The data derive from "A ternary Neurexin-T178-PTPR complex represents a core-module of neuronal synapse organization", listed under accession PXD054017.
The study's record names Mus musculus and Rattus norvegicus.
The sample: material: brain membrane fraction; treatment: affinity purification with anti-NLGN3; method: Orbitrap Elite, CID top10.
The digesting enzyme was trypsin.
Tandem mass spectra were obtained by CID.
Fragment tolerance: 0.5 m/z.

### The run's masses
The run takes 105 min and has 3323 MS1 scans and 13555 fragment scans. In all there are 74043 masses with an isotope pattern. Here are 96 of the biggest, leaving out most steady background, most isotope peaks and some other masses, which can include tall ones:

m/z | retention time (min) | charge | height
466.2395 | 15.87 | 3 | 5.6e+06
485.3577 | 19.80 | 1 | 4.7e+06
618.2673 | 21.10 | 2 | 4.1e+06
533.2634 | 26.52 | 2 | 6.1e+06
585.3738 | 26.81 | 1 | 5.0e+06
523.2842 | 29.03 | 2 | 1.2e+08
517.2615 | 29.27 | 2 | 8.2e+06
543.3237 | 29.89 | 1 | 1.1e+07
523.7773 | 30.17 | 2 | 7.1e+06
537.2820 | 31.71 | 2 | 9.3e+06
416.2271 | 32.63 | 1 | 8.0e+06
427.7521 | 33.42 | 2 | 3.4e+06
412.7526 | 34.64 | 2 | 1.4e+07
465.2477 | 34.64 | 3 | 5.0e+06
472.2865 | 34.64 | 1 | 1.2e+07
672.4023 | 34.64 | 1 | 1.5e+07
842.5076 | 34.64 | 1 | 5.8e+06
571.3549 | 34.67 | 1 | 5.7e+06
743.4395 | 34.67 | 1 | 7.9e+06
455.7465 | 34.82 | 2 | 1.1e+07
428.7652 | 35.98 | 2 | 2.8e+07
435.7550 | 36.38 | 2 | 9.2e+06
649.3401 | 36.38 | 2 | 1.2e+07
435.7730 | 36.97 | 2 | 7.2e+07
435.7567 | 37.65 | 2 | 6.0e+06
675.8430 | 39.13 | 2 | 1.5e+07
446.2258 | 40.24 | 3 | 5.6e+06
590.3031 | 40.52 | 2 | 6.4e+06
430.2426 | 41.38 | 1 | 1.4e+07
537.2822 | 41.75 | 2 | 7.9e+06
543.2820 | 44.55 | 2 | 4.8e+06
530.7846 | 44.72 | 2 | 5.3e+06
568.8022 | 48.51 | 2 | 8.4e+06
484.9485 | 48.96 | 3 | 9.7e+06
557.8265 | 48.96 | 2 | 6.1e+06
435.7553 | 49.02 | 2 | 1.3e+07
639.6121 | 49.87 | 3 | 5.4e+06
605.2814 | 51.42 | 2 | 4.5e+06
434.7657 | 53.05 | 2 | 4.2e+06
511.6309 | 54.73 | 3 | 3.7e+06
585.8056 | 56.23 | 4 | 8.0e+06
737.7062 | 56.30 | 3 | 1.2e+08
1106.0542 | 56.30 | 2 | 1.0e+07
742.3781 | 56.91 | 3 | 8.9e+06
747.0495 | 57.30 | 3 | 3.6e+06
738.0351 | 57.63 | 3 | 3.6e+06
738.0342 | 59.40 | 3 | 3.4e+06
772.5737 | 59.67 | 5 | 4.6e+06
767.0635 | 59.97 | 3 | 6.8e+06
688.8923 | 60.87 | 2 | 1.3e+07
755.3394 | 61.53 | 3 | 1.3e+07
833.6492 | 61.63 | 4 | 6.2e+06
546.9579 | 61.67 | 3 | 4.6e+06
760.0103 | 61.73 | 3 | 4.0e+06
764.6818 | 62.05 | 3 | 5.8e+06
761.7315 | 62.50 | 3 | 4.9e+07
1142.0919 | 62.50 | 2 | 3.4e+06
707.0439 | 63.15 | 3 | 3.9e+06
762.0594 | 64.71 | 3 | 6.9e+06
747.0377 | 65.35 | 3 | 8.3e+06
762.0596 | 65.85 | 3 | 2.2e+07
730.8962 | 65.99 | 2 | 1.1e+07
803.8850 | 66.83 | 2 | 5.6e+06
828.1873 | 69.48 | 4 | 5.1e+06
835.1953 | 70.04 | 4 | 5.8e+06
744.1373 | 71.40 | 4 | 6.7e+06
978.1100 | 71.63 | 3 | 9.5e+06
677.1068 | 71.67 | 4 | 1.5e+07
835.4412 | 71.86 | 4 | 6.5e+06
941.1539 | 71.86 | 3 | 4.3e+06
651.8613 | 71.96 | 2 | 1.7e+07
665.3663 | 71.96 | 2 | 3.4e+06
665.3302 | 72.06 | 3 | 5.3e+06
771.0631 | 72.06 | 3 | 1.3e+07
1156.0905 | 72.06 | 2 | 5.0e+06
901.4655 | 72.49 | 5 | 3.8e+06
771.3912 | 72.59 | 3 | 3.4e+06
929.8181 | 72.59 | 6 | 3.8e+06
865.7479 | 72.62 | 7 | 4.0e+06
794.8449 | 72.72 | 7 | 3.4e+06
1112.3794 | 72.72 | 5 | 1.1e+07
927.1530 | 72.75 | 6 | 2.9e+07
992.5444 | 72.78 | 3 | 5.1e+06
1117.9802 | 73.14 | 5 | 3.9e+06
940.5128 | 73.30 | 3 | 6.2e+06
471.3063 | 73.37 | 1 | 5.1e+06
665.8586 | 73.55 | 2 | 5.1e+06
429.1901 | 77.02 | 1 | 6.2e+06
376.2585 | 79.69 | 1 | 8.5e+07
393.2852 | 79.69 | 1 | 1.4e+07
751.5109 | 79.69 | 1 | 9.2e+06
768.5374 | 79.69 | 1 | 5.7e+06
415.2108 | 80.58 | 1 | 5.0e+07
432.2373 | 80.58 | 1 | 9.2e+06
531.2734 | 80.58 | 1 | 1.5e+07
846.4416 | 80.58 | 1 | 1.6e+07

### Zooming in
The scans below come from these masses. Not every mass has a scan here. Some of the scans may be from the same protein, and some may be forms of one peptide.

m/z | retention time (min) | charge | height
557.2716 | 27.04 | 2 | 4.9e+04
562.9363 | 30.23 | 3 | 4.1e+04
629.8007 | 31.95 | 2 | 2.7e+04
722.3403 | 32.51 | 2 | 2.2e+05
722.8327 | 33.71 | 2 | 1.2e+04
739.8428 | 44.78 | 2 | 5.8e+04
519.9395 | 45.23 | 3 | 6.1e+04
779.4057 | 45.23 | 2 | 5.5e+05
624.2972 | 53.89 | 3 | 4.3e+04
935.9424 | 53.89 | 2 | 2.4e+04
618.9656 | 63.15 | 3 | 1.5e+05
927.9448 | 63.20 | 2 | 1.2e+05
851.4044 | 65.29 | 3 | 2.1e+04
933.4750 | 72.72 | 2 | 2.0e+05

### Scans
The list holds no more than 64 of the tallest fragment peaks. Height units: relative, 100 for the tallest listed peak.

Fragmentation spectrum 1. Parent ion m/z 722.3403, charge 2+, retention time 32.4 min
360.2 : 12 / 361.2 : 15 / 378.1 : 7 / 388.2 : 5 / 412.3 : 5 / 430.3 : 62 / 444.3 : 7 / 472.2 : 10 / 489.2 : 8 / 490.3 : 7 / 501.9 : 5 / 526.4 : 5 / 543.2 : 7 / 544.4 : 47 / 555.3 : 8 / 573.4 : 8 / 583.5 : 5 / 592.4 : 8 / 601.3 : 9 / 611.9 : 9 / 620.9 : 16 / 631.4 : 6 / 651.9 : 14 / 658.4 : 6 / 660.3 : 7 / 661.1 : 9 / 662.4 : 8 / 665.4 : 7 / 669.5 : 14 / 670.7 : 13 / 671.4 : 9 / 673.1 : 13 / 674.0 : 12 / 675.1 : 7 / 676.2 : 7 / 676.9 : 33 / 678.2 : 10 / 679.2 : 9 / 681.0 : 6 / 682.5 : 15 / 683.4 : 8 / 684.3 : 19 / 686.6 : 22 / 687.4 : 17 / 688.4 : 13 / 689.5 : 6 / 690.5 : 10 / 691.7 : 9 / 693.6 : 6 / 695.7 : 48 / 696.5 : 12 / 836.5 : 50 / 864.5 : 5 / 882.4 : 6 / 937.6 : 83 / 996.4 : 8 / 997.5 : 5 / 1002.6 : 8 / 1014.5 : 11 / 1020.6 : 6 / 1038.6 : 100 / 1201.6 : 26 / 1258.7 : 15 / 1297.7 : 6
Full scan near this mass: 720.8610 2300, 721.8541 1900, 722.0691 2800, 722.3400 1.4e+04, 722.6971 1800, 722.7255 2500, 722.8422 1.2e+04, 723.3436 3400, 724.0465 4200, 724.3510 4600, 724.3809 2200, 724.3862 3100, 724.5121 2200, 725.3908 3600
Assignments:
430.3	y4
544.4	y5
836.5	y7
937.6	y8
1038.6	y9
1201.6	y10
601.3	y10^2
1258.7	y11
1014.5	b9
1297.7	b12
412.3	y4-H2O
526.4	y5-H2O
1020.6	y9-H2O
592.4	y10-H2O^2
620.9	y11-H2O^2
388.2	b4-H2O
489.2	b5-H2O
882.4	b8-H2O
996.4	b9-H2O
Peptide matches:
1. ANGYTTEYNPSVK [99%]
Protein: RCG21092 (rCG_21092, A6KDI1, Rattus norvegicus)

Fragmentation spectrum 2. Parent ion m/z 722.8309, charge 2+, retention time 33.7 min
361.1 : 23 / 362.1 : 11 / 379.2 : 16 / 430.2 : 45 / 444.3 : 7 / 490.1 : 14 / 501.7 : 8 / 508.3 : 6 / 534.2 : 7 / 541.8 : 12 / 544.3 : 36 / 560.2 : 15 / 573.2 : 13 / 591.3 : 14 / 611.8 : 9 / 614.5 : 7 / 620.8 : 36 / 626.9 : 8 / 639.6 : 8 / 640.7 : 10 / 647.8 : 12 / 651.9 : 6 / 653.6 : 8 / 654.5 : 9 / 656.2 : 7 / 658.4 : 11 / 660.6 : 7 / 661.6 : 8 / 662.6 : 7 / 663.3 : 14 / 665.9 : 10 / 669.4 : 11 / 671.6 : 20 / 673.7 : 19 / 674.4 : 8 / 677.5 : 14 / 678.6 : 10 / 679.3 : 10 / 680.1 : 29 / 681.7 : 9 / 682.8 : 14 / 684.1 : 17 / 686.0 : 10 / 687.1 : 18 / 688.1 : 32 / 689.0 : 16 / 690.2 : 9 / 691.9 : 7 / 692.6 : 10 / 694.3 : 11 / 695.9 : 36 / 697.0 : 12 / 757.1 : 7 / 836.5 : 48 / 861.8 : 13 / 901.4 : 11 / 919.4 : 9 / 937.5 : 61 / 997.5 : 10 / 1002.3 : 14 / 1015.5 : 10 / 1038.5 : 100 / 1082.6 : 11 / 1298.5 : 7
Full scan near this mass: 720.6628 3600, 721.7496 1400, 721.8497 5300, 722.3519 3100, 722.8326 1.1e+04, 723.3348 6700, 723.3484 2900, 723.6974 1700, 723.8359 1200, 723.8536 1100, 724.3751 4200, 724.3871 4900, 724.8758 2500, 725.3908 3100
Relative to scan 1, the neutral mass is about 0.98 Da heavier. The peaks in common include that scan's y4, y5, y7, y8 and y9.
Assignments:
430.2	y4
544.3	y5
836.5	y7
937.5	y8
1038.5	y9
508.3	b5
901.4	b8
1015.5	b9
1298.5	b12
919.4	y8-H2O
620.8	y11-H2O^2
490.1	b5-H2O
997.5	b9-H2O
379.2	a4
Peptide matches:
1. AN(+0.98)GYTTEYNPSVK [95%]
Protein: RCG21092 (rCG_21092, A6KDI1, Rattus norvegicus)

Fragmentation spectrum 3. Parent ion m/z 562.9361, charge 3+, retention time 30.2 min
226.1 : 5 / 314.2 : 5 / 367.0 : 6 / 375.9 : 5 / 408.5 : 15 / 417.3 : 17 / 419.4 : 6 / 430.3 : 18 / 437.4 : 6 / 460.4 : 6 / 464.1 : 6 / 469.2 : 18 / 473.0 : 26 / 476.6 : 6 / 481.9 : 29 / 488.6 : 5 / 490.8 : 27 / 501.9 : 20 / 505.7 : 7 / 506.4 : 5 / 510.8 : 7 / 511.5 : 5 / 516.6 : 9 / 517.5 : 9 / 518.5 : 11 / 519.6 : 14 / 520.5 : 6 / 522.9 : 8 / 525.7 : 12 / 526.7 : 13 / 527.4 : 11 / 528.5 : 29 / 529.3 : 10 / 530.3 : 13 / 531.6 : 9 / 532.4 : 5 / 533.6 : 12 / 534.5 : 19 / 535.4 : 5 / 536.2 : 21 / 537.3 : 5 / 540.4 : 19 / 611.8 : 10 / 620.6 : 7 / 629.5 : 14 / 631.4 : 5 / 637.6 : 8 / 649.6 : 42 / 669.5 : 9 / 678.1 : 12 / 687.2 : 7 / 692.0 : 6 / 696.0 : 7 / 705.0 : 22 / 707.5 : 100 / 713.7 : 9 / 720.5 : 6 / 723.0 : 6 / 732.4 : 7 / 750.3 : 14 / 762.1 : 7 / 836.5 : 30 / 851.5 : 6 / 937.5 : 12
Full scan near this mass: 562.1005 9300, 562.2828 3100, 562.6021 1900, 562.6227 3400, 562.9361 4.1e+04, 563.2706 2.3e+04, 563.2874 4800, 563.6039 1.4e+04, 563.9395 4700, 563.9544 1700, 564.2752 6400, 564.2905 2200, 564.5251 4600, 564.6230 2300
Relative to scan 2, the neutral mass is about 242.14 Da heavier. Shared peaks include scan 2's y4, y7 and y8. Shifted by that mass: that scan's b5 to 750.3 (b7 here).
Assignments:
430.3	y4
707.5	y6
836.5	y7
937.5	y8
723.0	y13^2
314.2	b3
750.3	b7
375.9	b7^2
851.5	b8
490.8	b9^2
629.5	b11^2
678.1	b12^2
226.1	b2-NH3
631.4	b6-H2O
732.4	b7-H2O
417.3	b8-H2O^2
481.9	b9-H2O^2
469.2	b5-NH3 or y8^2
Peptide matches:
1. NKAN(+0.98)GYTTEYNPSVK [80%]
2. another sequence or form [20%]
Protein: RCG21092 (rCG_21092, A6KDI1, Rattus norvegicus), if the peptide is right

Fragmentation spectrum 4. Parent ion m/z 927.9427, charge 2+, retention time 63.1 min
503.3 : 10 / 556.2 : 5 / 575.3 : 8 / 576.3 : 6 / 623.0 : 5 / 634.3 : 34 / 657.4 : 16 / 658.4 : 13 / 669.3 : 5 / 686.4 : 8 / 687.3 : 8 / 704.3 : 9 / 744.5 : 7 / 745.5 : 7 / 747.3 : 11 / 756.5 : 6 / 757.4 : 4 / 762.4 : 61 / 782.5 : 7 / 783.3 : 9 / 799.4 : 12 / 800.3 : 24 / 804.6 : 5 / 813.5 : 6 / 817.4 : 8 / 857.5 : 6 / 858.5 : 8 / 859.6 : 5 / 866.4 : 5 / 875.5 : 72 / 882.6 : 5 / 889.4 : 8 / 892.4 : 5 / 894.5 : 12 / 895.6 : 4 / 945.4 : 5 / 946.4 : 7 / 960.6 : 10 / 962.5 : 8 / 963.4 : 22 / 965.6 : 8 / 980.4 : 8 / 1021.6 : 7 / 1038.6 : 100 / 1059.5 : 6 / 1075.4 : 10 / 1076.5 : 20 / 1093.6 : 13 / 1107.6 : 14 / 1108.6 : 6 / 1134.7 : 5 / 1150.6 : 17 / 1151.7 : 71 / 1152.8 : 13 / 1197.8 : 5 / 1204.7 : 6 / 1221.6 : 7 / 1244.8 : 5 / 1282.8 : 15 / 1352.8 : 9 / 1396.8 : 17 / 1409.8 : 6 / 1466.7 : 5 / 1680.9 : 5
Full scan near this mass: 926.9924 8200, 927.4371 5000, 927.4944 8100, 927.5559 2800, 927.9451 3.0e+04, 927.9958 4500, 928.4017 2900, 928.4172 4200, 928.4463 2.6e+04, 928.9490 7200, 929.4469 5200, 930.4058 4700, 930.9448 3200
Assignments:
503.3	y4
634.3	y5
762.4	y6
875.5	y7
1038.6	y8
1151.7	y9
1282.8	y10
1396.8	y11
813.5	y13^2
704.3	b6
817.4	b7
980.4	b8
1093.6	b9
1221.6	b10
1352.8	b11
1466.7	b12
1680.9	b14
744.5	y6-H2O
857.5	y7-H2O
858.5	y7-NH3
1021.6	y8-NH3
1134.7	y9-NH3
556.2	b5-NH3
686.4	b6-H2O
687.3	b6-NH3
799.4	b7-H2O
800.3	b7-NH3
962.5	b8-H2O
963.4	b8-NH3
1076.5	b9-NH3
1204.7	b10-NH3
859.6	y7-NH3 isotope
1152.8	y9 isotope
Peptide matches:
1. DNTQNMLYLQMNTLR [99%]
Protein: RCG21092 (rCG_21092, A6KDI1, Rattus norvegicus)

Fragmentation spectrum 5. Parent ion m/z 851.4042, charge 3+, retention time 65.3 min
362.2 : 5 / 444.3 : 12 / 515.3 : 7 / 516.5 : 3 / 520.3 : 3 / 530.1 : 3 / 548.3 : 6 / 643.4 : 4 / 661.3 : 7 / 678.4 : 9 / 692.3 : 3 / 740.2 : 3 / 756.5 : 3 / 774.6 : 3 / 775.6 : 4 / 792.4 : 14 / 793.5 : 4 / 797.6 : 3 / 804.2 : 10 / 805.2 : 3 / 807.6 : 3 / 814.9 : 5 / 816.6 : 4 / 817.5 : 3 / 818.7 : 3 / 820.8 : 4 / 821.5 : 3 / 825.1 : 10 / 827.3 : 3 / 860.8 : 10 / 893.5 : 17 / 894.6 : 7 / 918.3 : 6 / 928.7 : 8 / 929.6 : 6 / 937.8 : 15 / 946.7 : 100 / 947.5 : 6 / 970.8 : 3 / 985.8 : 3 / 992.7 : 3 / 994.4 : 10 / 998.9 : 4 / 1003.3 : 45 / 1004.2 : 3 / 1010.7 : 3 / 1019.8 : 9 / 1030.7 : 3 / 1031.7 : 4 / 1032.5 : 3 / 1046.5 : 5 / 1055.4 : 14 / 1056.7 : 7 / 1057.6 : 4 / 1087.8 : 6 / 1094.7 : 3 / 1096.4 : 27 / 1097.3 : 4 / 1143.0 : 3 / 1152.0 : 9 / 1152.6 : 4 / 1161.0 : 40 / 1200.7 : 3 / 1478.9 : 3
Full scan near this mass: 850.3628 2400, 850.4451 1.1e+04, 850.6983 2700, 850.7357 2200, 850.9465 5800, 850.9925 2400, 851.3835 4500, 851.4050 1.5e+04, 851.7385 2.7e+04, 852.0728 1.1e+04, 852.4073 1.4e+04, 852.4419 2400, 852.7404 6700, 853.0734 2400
Assignments:
444.3	y4
515.3	y5
678.4	y6
792.4	y7
893.5	y8
1200.7	y11
804.2	y14^2
860.8	y15^2
946.7	y17^2
1003.3	y18^2
1096.4	y19^2
1161.0	y20^2
362.2	b3
548.3	b4
661.3	b5
1019.8	b17^2
1055.4	b18^2
643.4	b5-H2O
937.8	b16^2 or y17-H2O^2
994.4	y18-H2O^2 or y18-NH3^2
1152.0	y20-NH3^2 or y20-H2O^2
516.5	y5 isotope
793.5	y7 isotope
894.6	y8 isotope
Peptide matches:
1. TMEWIGDIKYDGSYTNYAPSLK [99%]
Protein: Ig-like domain-containing protein (A0ABK0LH71, Rattus norvegicus)

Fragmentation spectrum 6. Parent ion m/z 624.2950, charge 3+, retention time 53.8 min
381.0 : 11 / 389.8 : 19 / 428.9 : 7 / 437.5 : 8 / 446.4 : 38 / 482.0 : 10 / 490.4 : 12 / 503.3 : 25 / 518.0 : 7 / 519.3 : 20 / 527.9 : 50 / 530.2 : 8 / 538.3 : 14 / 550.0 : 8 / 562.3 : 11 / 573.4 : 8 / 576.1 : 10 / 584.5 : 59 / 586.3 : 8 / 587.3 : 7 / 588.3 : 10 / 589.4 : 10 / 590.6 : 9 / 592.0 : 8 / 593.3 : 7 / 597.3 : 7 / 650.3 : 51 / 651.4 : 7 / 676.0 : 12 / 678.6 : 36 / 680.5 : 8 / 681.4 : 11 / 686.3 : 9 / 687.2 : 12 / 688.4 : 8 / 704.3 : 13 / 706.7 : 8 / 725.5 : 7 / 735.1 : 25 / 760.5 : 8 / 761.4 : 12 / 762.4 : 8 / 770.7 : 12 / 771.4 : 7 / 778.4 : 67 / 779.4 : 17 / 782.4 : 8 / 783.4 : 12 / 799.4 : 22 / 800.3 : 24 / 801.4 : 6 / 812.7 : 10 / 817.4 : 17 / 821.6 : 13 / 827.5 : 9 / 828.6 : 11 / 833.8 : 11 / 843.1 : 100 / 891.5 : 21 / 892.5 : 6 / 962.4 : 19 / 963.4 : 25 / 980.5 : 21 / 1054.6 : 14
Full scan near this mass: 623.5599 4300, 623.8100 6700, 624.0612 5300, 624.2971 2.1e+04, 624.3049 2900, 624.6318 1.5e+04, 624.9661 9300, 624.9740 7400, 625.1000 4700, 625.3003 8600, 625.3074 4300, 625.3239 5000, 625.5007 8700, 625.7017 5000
Compared with scan 4, this peptide measures about 15.99 Da heavier. Recurring here: that scan's b6, b7, b8 and y4. Moved by the same mass, divided by the ion's charge: scan 4's y5 to 650.3, y6 to 778.4, y7 to 891.5, y8 to 1054.6, y13^2 to 821.6.
Assignments:
503.3	y4
650.3	y5
778.4	y6
389.8	y6^2
891.5	y7
446.4	y7^2
1054.6	y8
527.9	y8^2
584.5	y9^2
821.6	y13^2
573.4	b5
704.3	b6
817.4	b7
980.5	b8
761.4	y6-NH3
686.3	b6-H2O
962.4	b8-H2O
676.0	b11-H2O^2
783.4	b13-H2O^2
651.4	y5 isotope
762.4	y6-NH3 isotope
779.4	y6 isotope
892.5	y7 isotope
Peptide matches:
1. DNTQNMLYLQM(+15.99)NTLR [99%]
Protein: RCG21092 (rCG_21092, A6KDI1, Rattus norvegicus)

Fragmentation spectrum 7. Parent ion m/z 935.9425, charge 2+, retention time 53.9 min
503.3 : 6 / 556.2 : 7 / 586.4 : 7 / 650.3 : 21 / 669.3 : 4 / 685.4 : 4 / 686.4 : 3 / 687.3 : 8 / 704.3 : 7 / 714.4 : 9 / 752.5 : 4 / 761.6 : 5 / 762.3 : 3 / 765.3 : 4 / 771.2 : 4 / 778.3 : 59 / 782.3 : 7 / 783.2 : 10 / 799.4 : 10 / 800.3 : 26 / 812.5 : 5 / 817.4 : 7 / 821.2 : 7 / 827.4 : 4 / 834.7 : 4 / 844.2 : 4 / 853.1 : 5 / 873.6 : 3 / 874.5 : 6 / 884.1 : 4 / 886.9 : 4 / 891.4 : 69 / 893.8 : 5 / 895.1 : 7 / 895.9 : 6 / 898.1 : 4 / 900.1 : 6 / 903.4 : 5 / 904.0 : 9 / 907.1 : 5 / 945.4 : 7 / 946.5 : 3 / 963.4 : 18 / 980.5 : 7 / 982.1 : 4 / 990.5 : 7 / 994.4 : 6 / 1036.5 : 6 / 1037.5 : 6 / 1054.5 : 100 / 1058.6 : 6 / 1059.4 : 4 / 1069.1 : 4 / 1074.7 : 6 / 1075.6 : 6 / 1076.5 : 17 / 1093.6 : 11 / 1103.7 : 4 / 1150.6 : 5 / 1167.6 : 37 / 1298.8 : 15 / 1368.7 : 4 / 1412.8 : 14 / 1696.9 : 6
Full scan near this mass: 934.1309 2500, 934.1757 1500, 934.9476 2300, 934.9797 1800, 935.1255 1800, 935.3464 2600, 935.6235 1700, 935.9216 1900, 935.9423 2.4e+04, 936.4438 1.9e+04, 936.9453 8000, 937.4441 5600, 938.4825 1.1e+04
Same neutral mass as scan 6, in a different charge state and at about the same time. Shared peaks include scan 6's b6, b7, b8, y4, y5, y6, y7 and y8.
Assignments:
503.3	y4
650.3	y5
778.3	y6
891.4	y7
1054.5	y8
1167.6	y9
1298.8	y10
1412.8	y11
704.3	b6
817.4	b7
980.5	b8
1093.6	b9
1368.7	b11
873.6	y7-H2O
874.5	y7-NH3
1036.5	y8-H2O
1037.5	y8-NH3
1150.6	y9-NH3
556.2	b5-NH3
687.3	b6-NH3
799.4	b7-H2O
800.3	b7-NH3
963.4	b8-NH3
1076.5	b9-NH3
Peptide matches:
1. DNTQNMLYLQM(+15.99)NTLR [99%]
Protein: RCG21092 (rCG_21092, A6KDI1, Rattus norvegicus)

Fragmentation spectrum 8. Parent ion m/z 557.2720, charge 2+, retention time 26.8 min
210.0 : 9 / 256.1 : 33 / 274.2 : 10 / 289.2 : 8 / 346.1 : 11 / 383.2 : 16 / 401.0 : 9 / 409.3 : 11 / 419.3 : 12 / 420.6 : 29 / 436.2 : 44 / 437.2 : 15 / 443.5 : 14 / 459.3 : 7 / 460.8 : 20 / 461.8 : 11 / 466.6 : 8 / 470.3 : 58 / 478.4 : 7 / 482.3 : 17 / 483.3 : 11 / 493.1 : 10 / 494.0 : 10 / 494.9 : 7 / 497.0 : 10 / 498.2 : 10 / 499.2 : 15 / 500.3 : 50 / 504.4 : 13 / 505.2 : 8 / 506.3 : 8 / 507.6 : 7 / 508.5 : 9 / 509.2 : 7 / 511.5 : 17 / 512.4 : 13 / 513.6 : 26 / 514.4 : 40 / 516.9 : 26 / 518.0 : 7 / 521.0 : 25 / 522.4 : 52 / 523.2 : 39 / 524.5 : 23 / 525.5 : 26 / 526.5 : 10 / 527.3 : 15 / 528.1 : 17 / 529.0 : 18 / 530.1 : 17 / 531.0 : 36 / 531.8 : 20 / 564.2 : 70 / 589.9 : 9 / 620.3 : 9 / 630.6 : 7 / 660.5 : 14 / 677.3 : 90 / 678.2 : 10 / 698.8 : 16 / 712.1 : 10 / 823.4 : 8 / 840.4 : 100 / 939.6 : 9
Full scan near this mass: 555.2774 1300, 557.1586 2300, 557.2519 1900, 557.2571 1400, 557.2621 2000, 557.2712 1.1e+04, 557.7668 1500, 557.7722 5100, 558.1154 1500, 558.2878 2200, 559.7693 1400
Assignments:
289.2	y2
436.2	y3
564.2	y4
677.3	y5
840.4	y6
420.6	y6^2
470.3	y7^2
274.2	b3
823.4	y6-NH3
256.1	b3-H2O
419.3	b4-H2O or y3-NH3
939.6	y7 or b8
Peptide matches:
1. SSVYLQM(+15.99)NR [99%]
Protein: JH-Cdelta locus (Q61750, Mus musculus)

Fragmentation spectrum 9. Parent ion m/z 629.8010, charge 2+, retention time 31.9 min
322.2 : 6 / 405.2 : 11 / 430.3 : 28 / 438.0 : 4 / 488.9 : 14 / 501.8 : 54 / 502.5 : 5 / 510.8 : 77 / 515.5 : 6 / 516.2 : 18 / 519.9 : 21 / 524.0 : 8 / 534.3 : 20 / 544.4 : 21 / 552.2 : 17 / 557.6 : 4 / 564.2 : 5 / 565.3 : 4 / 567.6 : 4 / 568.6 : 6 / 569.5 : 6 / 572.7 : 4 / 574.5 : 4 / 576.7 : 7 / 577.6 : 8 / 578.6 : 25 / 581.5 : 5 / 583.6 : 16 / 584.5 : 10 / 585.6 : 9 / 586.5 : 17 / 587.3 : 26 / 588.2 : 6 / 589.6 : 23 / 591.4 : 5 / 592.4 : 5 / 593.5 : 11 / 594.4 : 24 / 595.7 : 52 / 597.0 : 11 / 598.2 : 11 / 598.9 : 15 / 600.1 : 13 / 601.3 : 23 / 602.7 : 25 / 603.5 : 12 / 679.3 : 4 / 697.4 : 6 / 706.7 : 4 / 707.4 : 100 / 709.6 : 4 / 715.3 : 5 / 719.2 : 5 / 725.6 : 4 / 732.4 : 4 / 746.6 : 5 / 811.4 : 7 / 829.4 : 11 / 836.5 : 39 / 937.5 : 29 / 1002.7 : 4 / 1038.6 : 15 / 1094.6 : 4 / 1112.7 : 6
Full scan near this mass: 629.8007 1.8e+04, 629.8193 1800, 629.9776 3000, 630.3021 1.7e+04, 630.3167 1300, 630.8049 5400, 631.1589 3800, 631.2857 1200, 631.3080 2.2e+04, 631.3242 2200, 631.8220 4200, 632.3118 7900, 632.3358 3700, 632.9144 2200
Relative to scan 1, this peptide measures about 185.08 Da lighter. The peaks in common include scan 1's y4, y5, y7, y8, y9 and y10^2. Shifted by that mass: that scan's b9 to 829.4 (b7 here), b12 to 1112.7 (b10 here).
Assignments:
430.3	y4
544.4	y5
707.4	y6
836.5	y7
937.5	y8
1038.6	y9
519.9	y9^2
601.3	y10^2
322.2	b3
552.2	b5
715.3	b6
829.4	b7
1112.7	b10
510.8	y9-H2O^2
405.2	b4-H2O
534.3	b5-H2O
697.4	b6-H2O
811.4	b7-H2O
1094.6	b10-H2O
Peptide matches:
1. GYTTEYNPSVK [99%]
Protein: RCG21092 (rCG_21092, A6KDI1, Rattus norvegicus)

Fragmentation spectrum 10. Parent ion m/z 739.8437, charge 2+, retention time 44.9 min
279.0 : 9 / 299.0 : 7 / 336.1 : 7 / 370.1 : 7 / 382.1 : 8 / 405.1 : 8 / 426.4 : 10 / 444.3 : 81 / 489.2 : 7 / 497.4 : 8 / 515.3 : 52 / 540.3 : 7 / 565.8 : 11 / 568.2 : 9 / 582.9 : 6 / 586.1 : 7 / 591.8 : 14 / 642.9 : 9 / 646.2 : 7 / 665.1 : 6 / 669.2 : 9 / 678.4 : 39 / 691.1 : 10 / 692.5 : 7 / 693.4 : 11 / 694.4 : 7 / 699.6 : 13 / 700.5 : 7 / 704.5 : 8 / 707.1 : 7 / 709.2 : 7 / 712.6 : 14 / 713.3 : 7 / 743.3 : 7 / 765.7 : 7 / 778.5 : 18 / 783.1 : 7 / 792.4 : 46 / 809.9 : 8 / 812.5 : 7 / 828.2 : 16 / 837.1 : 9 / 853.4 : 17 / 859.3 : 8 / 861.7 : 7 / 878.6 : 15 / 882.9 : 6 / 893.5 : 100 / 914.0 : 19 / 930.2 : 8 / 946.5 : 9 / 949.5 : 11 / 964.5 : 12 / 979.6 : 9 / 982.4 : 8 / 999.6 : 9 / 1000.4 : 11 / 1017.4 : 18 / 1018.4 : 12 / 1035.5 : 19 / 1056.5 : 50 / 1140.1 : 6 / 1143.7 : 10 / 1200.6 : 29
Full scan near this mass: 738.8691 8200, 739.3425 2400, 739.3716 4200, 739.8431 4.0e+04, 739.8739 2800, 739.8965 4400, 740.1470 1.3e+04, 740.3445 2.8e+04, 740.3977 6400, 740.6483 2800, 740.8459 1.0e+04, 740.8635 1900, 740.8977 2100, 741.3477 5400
Against scan 5, this peptide measures about 1073.52 Da lighter. The peaks in common include scan 5's y4, y5, y6, y7, y8 and y11.
Assignments:
444.3	y4
515.3	y5
678.4	y6
792.4	y7
893.5	y8
1056.5	y9
1143.7	y10
1200.6	y11
279.0	b2
336.1	b3
586.1	b5
964.5	b8
1035.5	b9
426.4	y4-H2O
497.4	y5-H2O
405.1	b4-H2O
568.2	b5-H2O
669.2	b6-H2O
1017.4	b9-H2O
1018.4	b9-H2O isotope
Peptide matches:
1. YDGSYTNYAPSLK [99%]
Protein: Ig-like domain-containing protein (A0ABK0LH71, Rattus norvegicus)

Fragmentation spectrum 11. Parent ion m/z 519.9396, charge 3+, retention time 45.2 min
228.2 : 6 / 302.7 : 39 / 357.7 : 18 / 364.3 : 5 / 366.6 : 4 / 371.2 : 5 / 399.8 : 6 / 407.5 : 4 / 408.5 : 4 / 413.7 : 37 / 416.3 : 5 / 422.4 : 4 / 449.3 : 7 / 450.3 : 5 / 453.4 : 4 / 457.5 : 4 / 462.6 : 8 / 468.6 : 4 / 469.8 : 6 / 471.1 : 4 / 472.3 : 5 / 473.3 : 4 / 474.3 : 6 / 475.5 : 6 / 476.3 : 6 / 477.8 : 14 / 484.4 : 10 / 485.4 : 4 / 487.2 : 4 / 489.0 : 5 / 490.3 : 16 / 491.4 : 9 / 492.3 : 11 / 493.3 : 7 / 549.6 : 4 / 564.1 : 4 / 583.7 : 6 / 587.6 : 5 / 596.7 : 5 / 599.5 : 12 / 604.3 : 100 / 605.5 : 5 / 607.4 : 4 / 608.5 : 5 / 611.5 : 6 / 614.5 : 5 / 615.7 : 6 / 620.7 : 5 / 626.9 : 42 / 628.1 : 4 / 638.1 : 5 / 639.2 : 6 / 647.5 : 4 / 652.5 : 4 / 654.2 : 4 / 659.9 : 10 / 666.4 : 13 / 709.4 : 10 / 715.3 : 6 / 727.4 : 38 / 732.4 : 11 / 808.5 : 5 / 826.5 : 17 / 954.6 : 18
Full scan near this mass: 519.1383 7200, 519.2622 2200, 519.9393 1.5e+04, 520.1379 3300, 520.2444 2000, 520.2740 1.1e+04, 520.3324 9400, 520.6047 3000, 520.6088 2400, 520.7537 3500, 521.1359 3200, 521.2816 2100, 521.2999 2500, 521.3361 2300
Assignments:
604.3	y6
302.7	y6^2
732.4	y7
416.3	y8^2
666.4	y14^2
614.5	b7
727.4	b8
826.5	b9
413.7	b9^2
954.6	b10
477.8	b10^2
626.9	b14^2
490.3	y5-NH3
492.3	y10-H2O^2
709.4	b8-H2O
808.5	b9-H2O
605.5	y6 isotope
Peptide matches:
1. LLESGGGLVQPGGSMR [90%]
Protein: RCG21092 (rCG_21092, A6KDI1, Rattus norvegicus)

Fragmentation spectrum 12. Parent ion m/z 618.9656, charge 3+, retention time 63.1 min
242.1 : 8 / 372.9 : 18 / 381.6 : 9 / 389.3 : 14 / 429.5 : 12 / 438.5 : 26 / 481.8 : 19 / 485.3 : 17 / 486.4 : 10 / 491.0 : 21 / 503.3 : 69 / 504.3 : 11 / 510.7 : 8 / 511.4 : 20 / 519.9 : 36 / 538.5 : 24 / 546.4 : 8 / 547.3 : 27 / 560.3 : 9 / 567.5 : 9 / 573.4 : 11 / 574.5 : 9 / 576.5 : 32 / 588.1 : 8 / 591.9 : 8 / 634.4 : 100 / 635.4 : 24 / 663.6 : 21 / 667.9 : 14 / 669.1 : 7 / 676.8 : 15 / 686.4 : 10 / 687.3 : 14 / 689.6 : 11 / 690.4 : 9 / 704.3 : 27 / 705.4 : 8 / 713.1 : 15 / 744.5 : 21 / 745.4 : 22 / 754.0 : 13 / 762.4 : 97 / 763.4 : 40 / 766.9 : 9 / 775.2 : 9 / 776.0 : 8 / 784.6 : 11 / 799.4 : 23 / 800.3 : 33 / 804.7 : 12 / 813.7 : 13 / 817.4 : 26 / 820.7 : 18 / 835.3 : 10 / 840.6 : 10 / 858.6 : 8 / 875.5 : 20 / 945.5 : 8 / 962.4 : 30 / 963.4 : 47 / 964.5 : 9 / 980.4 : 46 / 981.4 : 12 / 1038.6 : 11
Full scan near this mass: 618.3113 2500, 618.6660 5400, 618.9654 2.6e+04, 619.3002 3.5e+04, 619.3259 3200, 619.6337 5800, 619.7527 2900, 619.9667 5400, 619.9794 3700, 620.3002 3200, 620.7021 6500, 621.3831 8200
Same neutral mass as scan 4, at another charge and at about the same time. The peaks in common include that scan's b7, b8, y4, y5, y6, y7, y8 and y13^2.
Assignments:
389.3	y3
503.3	y4
634.4	y5
762.4	y6
875.5	y7
438.5	y7^2
1038.6	y8
519.9	y8^2
576.5	y9^2
813.7	y13^2
704.3	b6
817.4	b7
980.4	b8
491.0	b8^2
547.3	b9^2
676.8	b11^2
784.6	b13^2
485.3	y4-H2O
745.4	y6-NH3
858.6	y7-NH3
687.3	b6-NH3
799.4	b7-H2O
962.4	b8-H2O
481.8	b8-H2O^2
667.9	b11-H2O^2
504.3	y4 isotope
635.4	y5 isotope
705.4	b6 isotope
763.4	y6 isotope
981.4	b8 isotope
Peptide matches:
1. DNTQNMLYLQMNTLR [99%]
Protein: RCG21092 (rCG_21092, A6KDI1, Rattus norvegicus)

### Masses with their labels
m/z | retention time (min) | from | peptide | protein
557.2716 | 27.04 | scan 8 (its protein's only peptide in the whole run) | SSVYLQM(+15.99)NR | JH-Cdelta locus (Q61750) (rests on one peptide)
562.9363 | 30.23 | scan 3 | NKAN(+0.98)GYTTEYNPSVK (uncertain) | RCG21092 (A6KDI1), if the peptide is right
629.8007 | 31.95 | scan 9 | GYTTEYNPSVK | RCG21092 (A6KDI1)
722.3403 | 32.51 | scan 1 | ANGYTTEYNPSVK | RCG21092 (A6KDI1)
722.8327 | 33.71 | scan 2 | AN(+0.98)GYTTEYNPSVK | RCG21092 (A6KDI1)
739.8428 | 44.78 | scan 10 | YDGSYTNYAPSLK | Ig-like domain-containing protein (A0ABK0LH71)
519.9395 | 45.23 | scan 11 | LLESGGGLVQPGGSMR | RCG21092 (A6KDI1)
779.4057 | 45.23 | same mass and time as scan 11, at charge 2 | LLESGGGLVQPGGSMR | RCG21092 (A6KDI1)
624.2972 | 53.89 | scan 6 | DNTQNMLYLQM(+15.99)NTLR | RCG21092 (A6KDI1)
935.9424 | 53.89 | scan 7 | DNTQNMLYLQM(+15.99)NTLR | RCG21092 (A6KDI1)
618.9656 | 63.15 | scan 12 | DNTQNMLYLQMNTLR | RCG21092 (A6KDI1)
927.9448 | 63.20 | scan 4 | DNTQNMLYLQMNTLR | RCG21092 (A6KDI1)
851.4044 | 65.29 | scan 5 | TMEWIGDIKYDGSYTNYAPSLK | Ig-like domain-containing protein (A0ABK0LH71)
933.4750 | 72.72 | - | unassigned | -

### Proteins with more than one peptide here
- Scans 1, 2, 4, 6, 7, 9, 11 and 12: 4 peptides of RCG21092 (rCG_21092, A6KDI1, Rattus norvegicus). These scans cover residues 23-38, 74-86 and 94-108 of its 119 residues. Scan 3 may belong here too.
- Scans 5 and 10: 2 peptides of Ig-like domain-containing protein (A0ABK0LH71, Rattus norvegicus). These scans cover residues 44-65 of its 140 residues.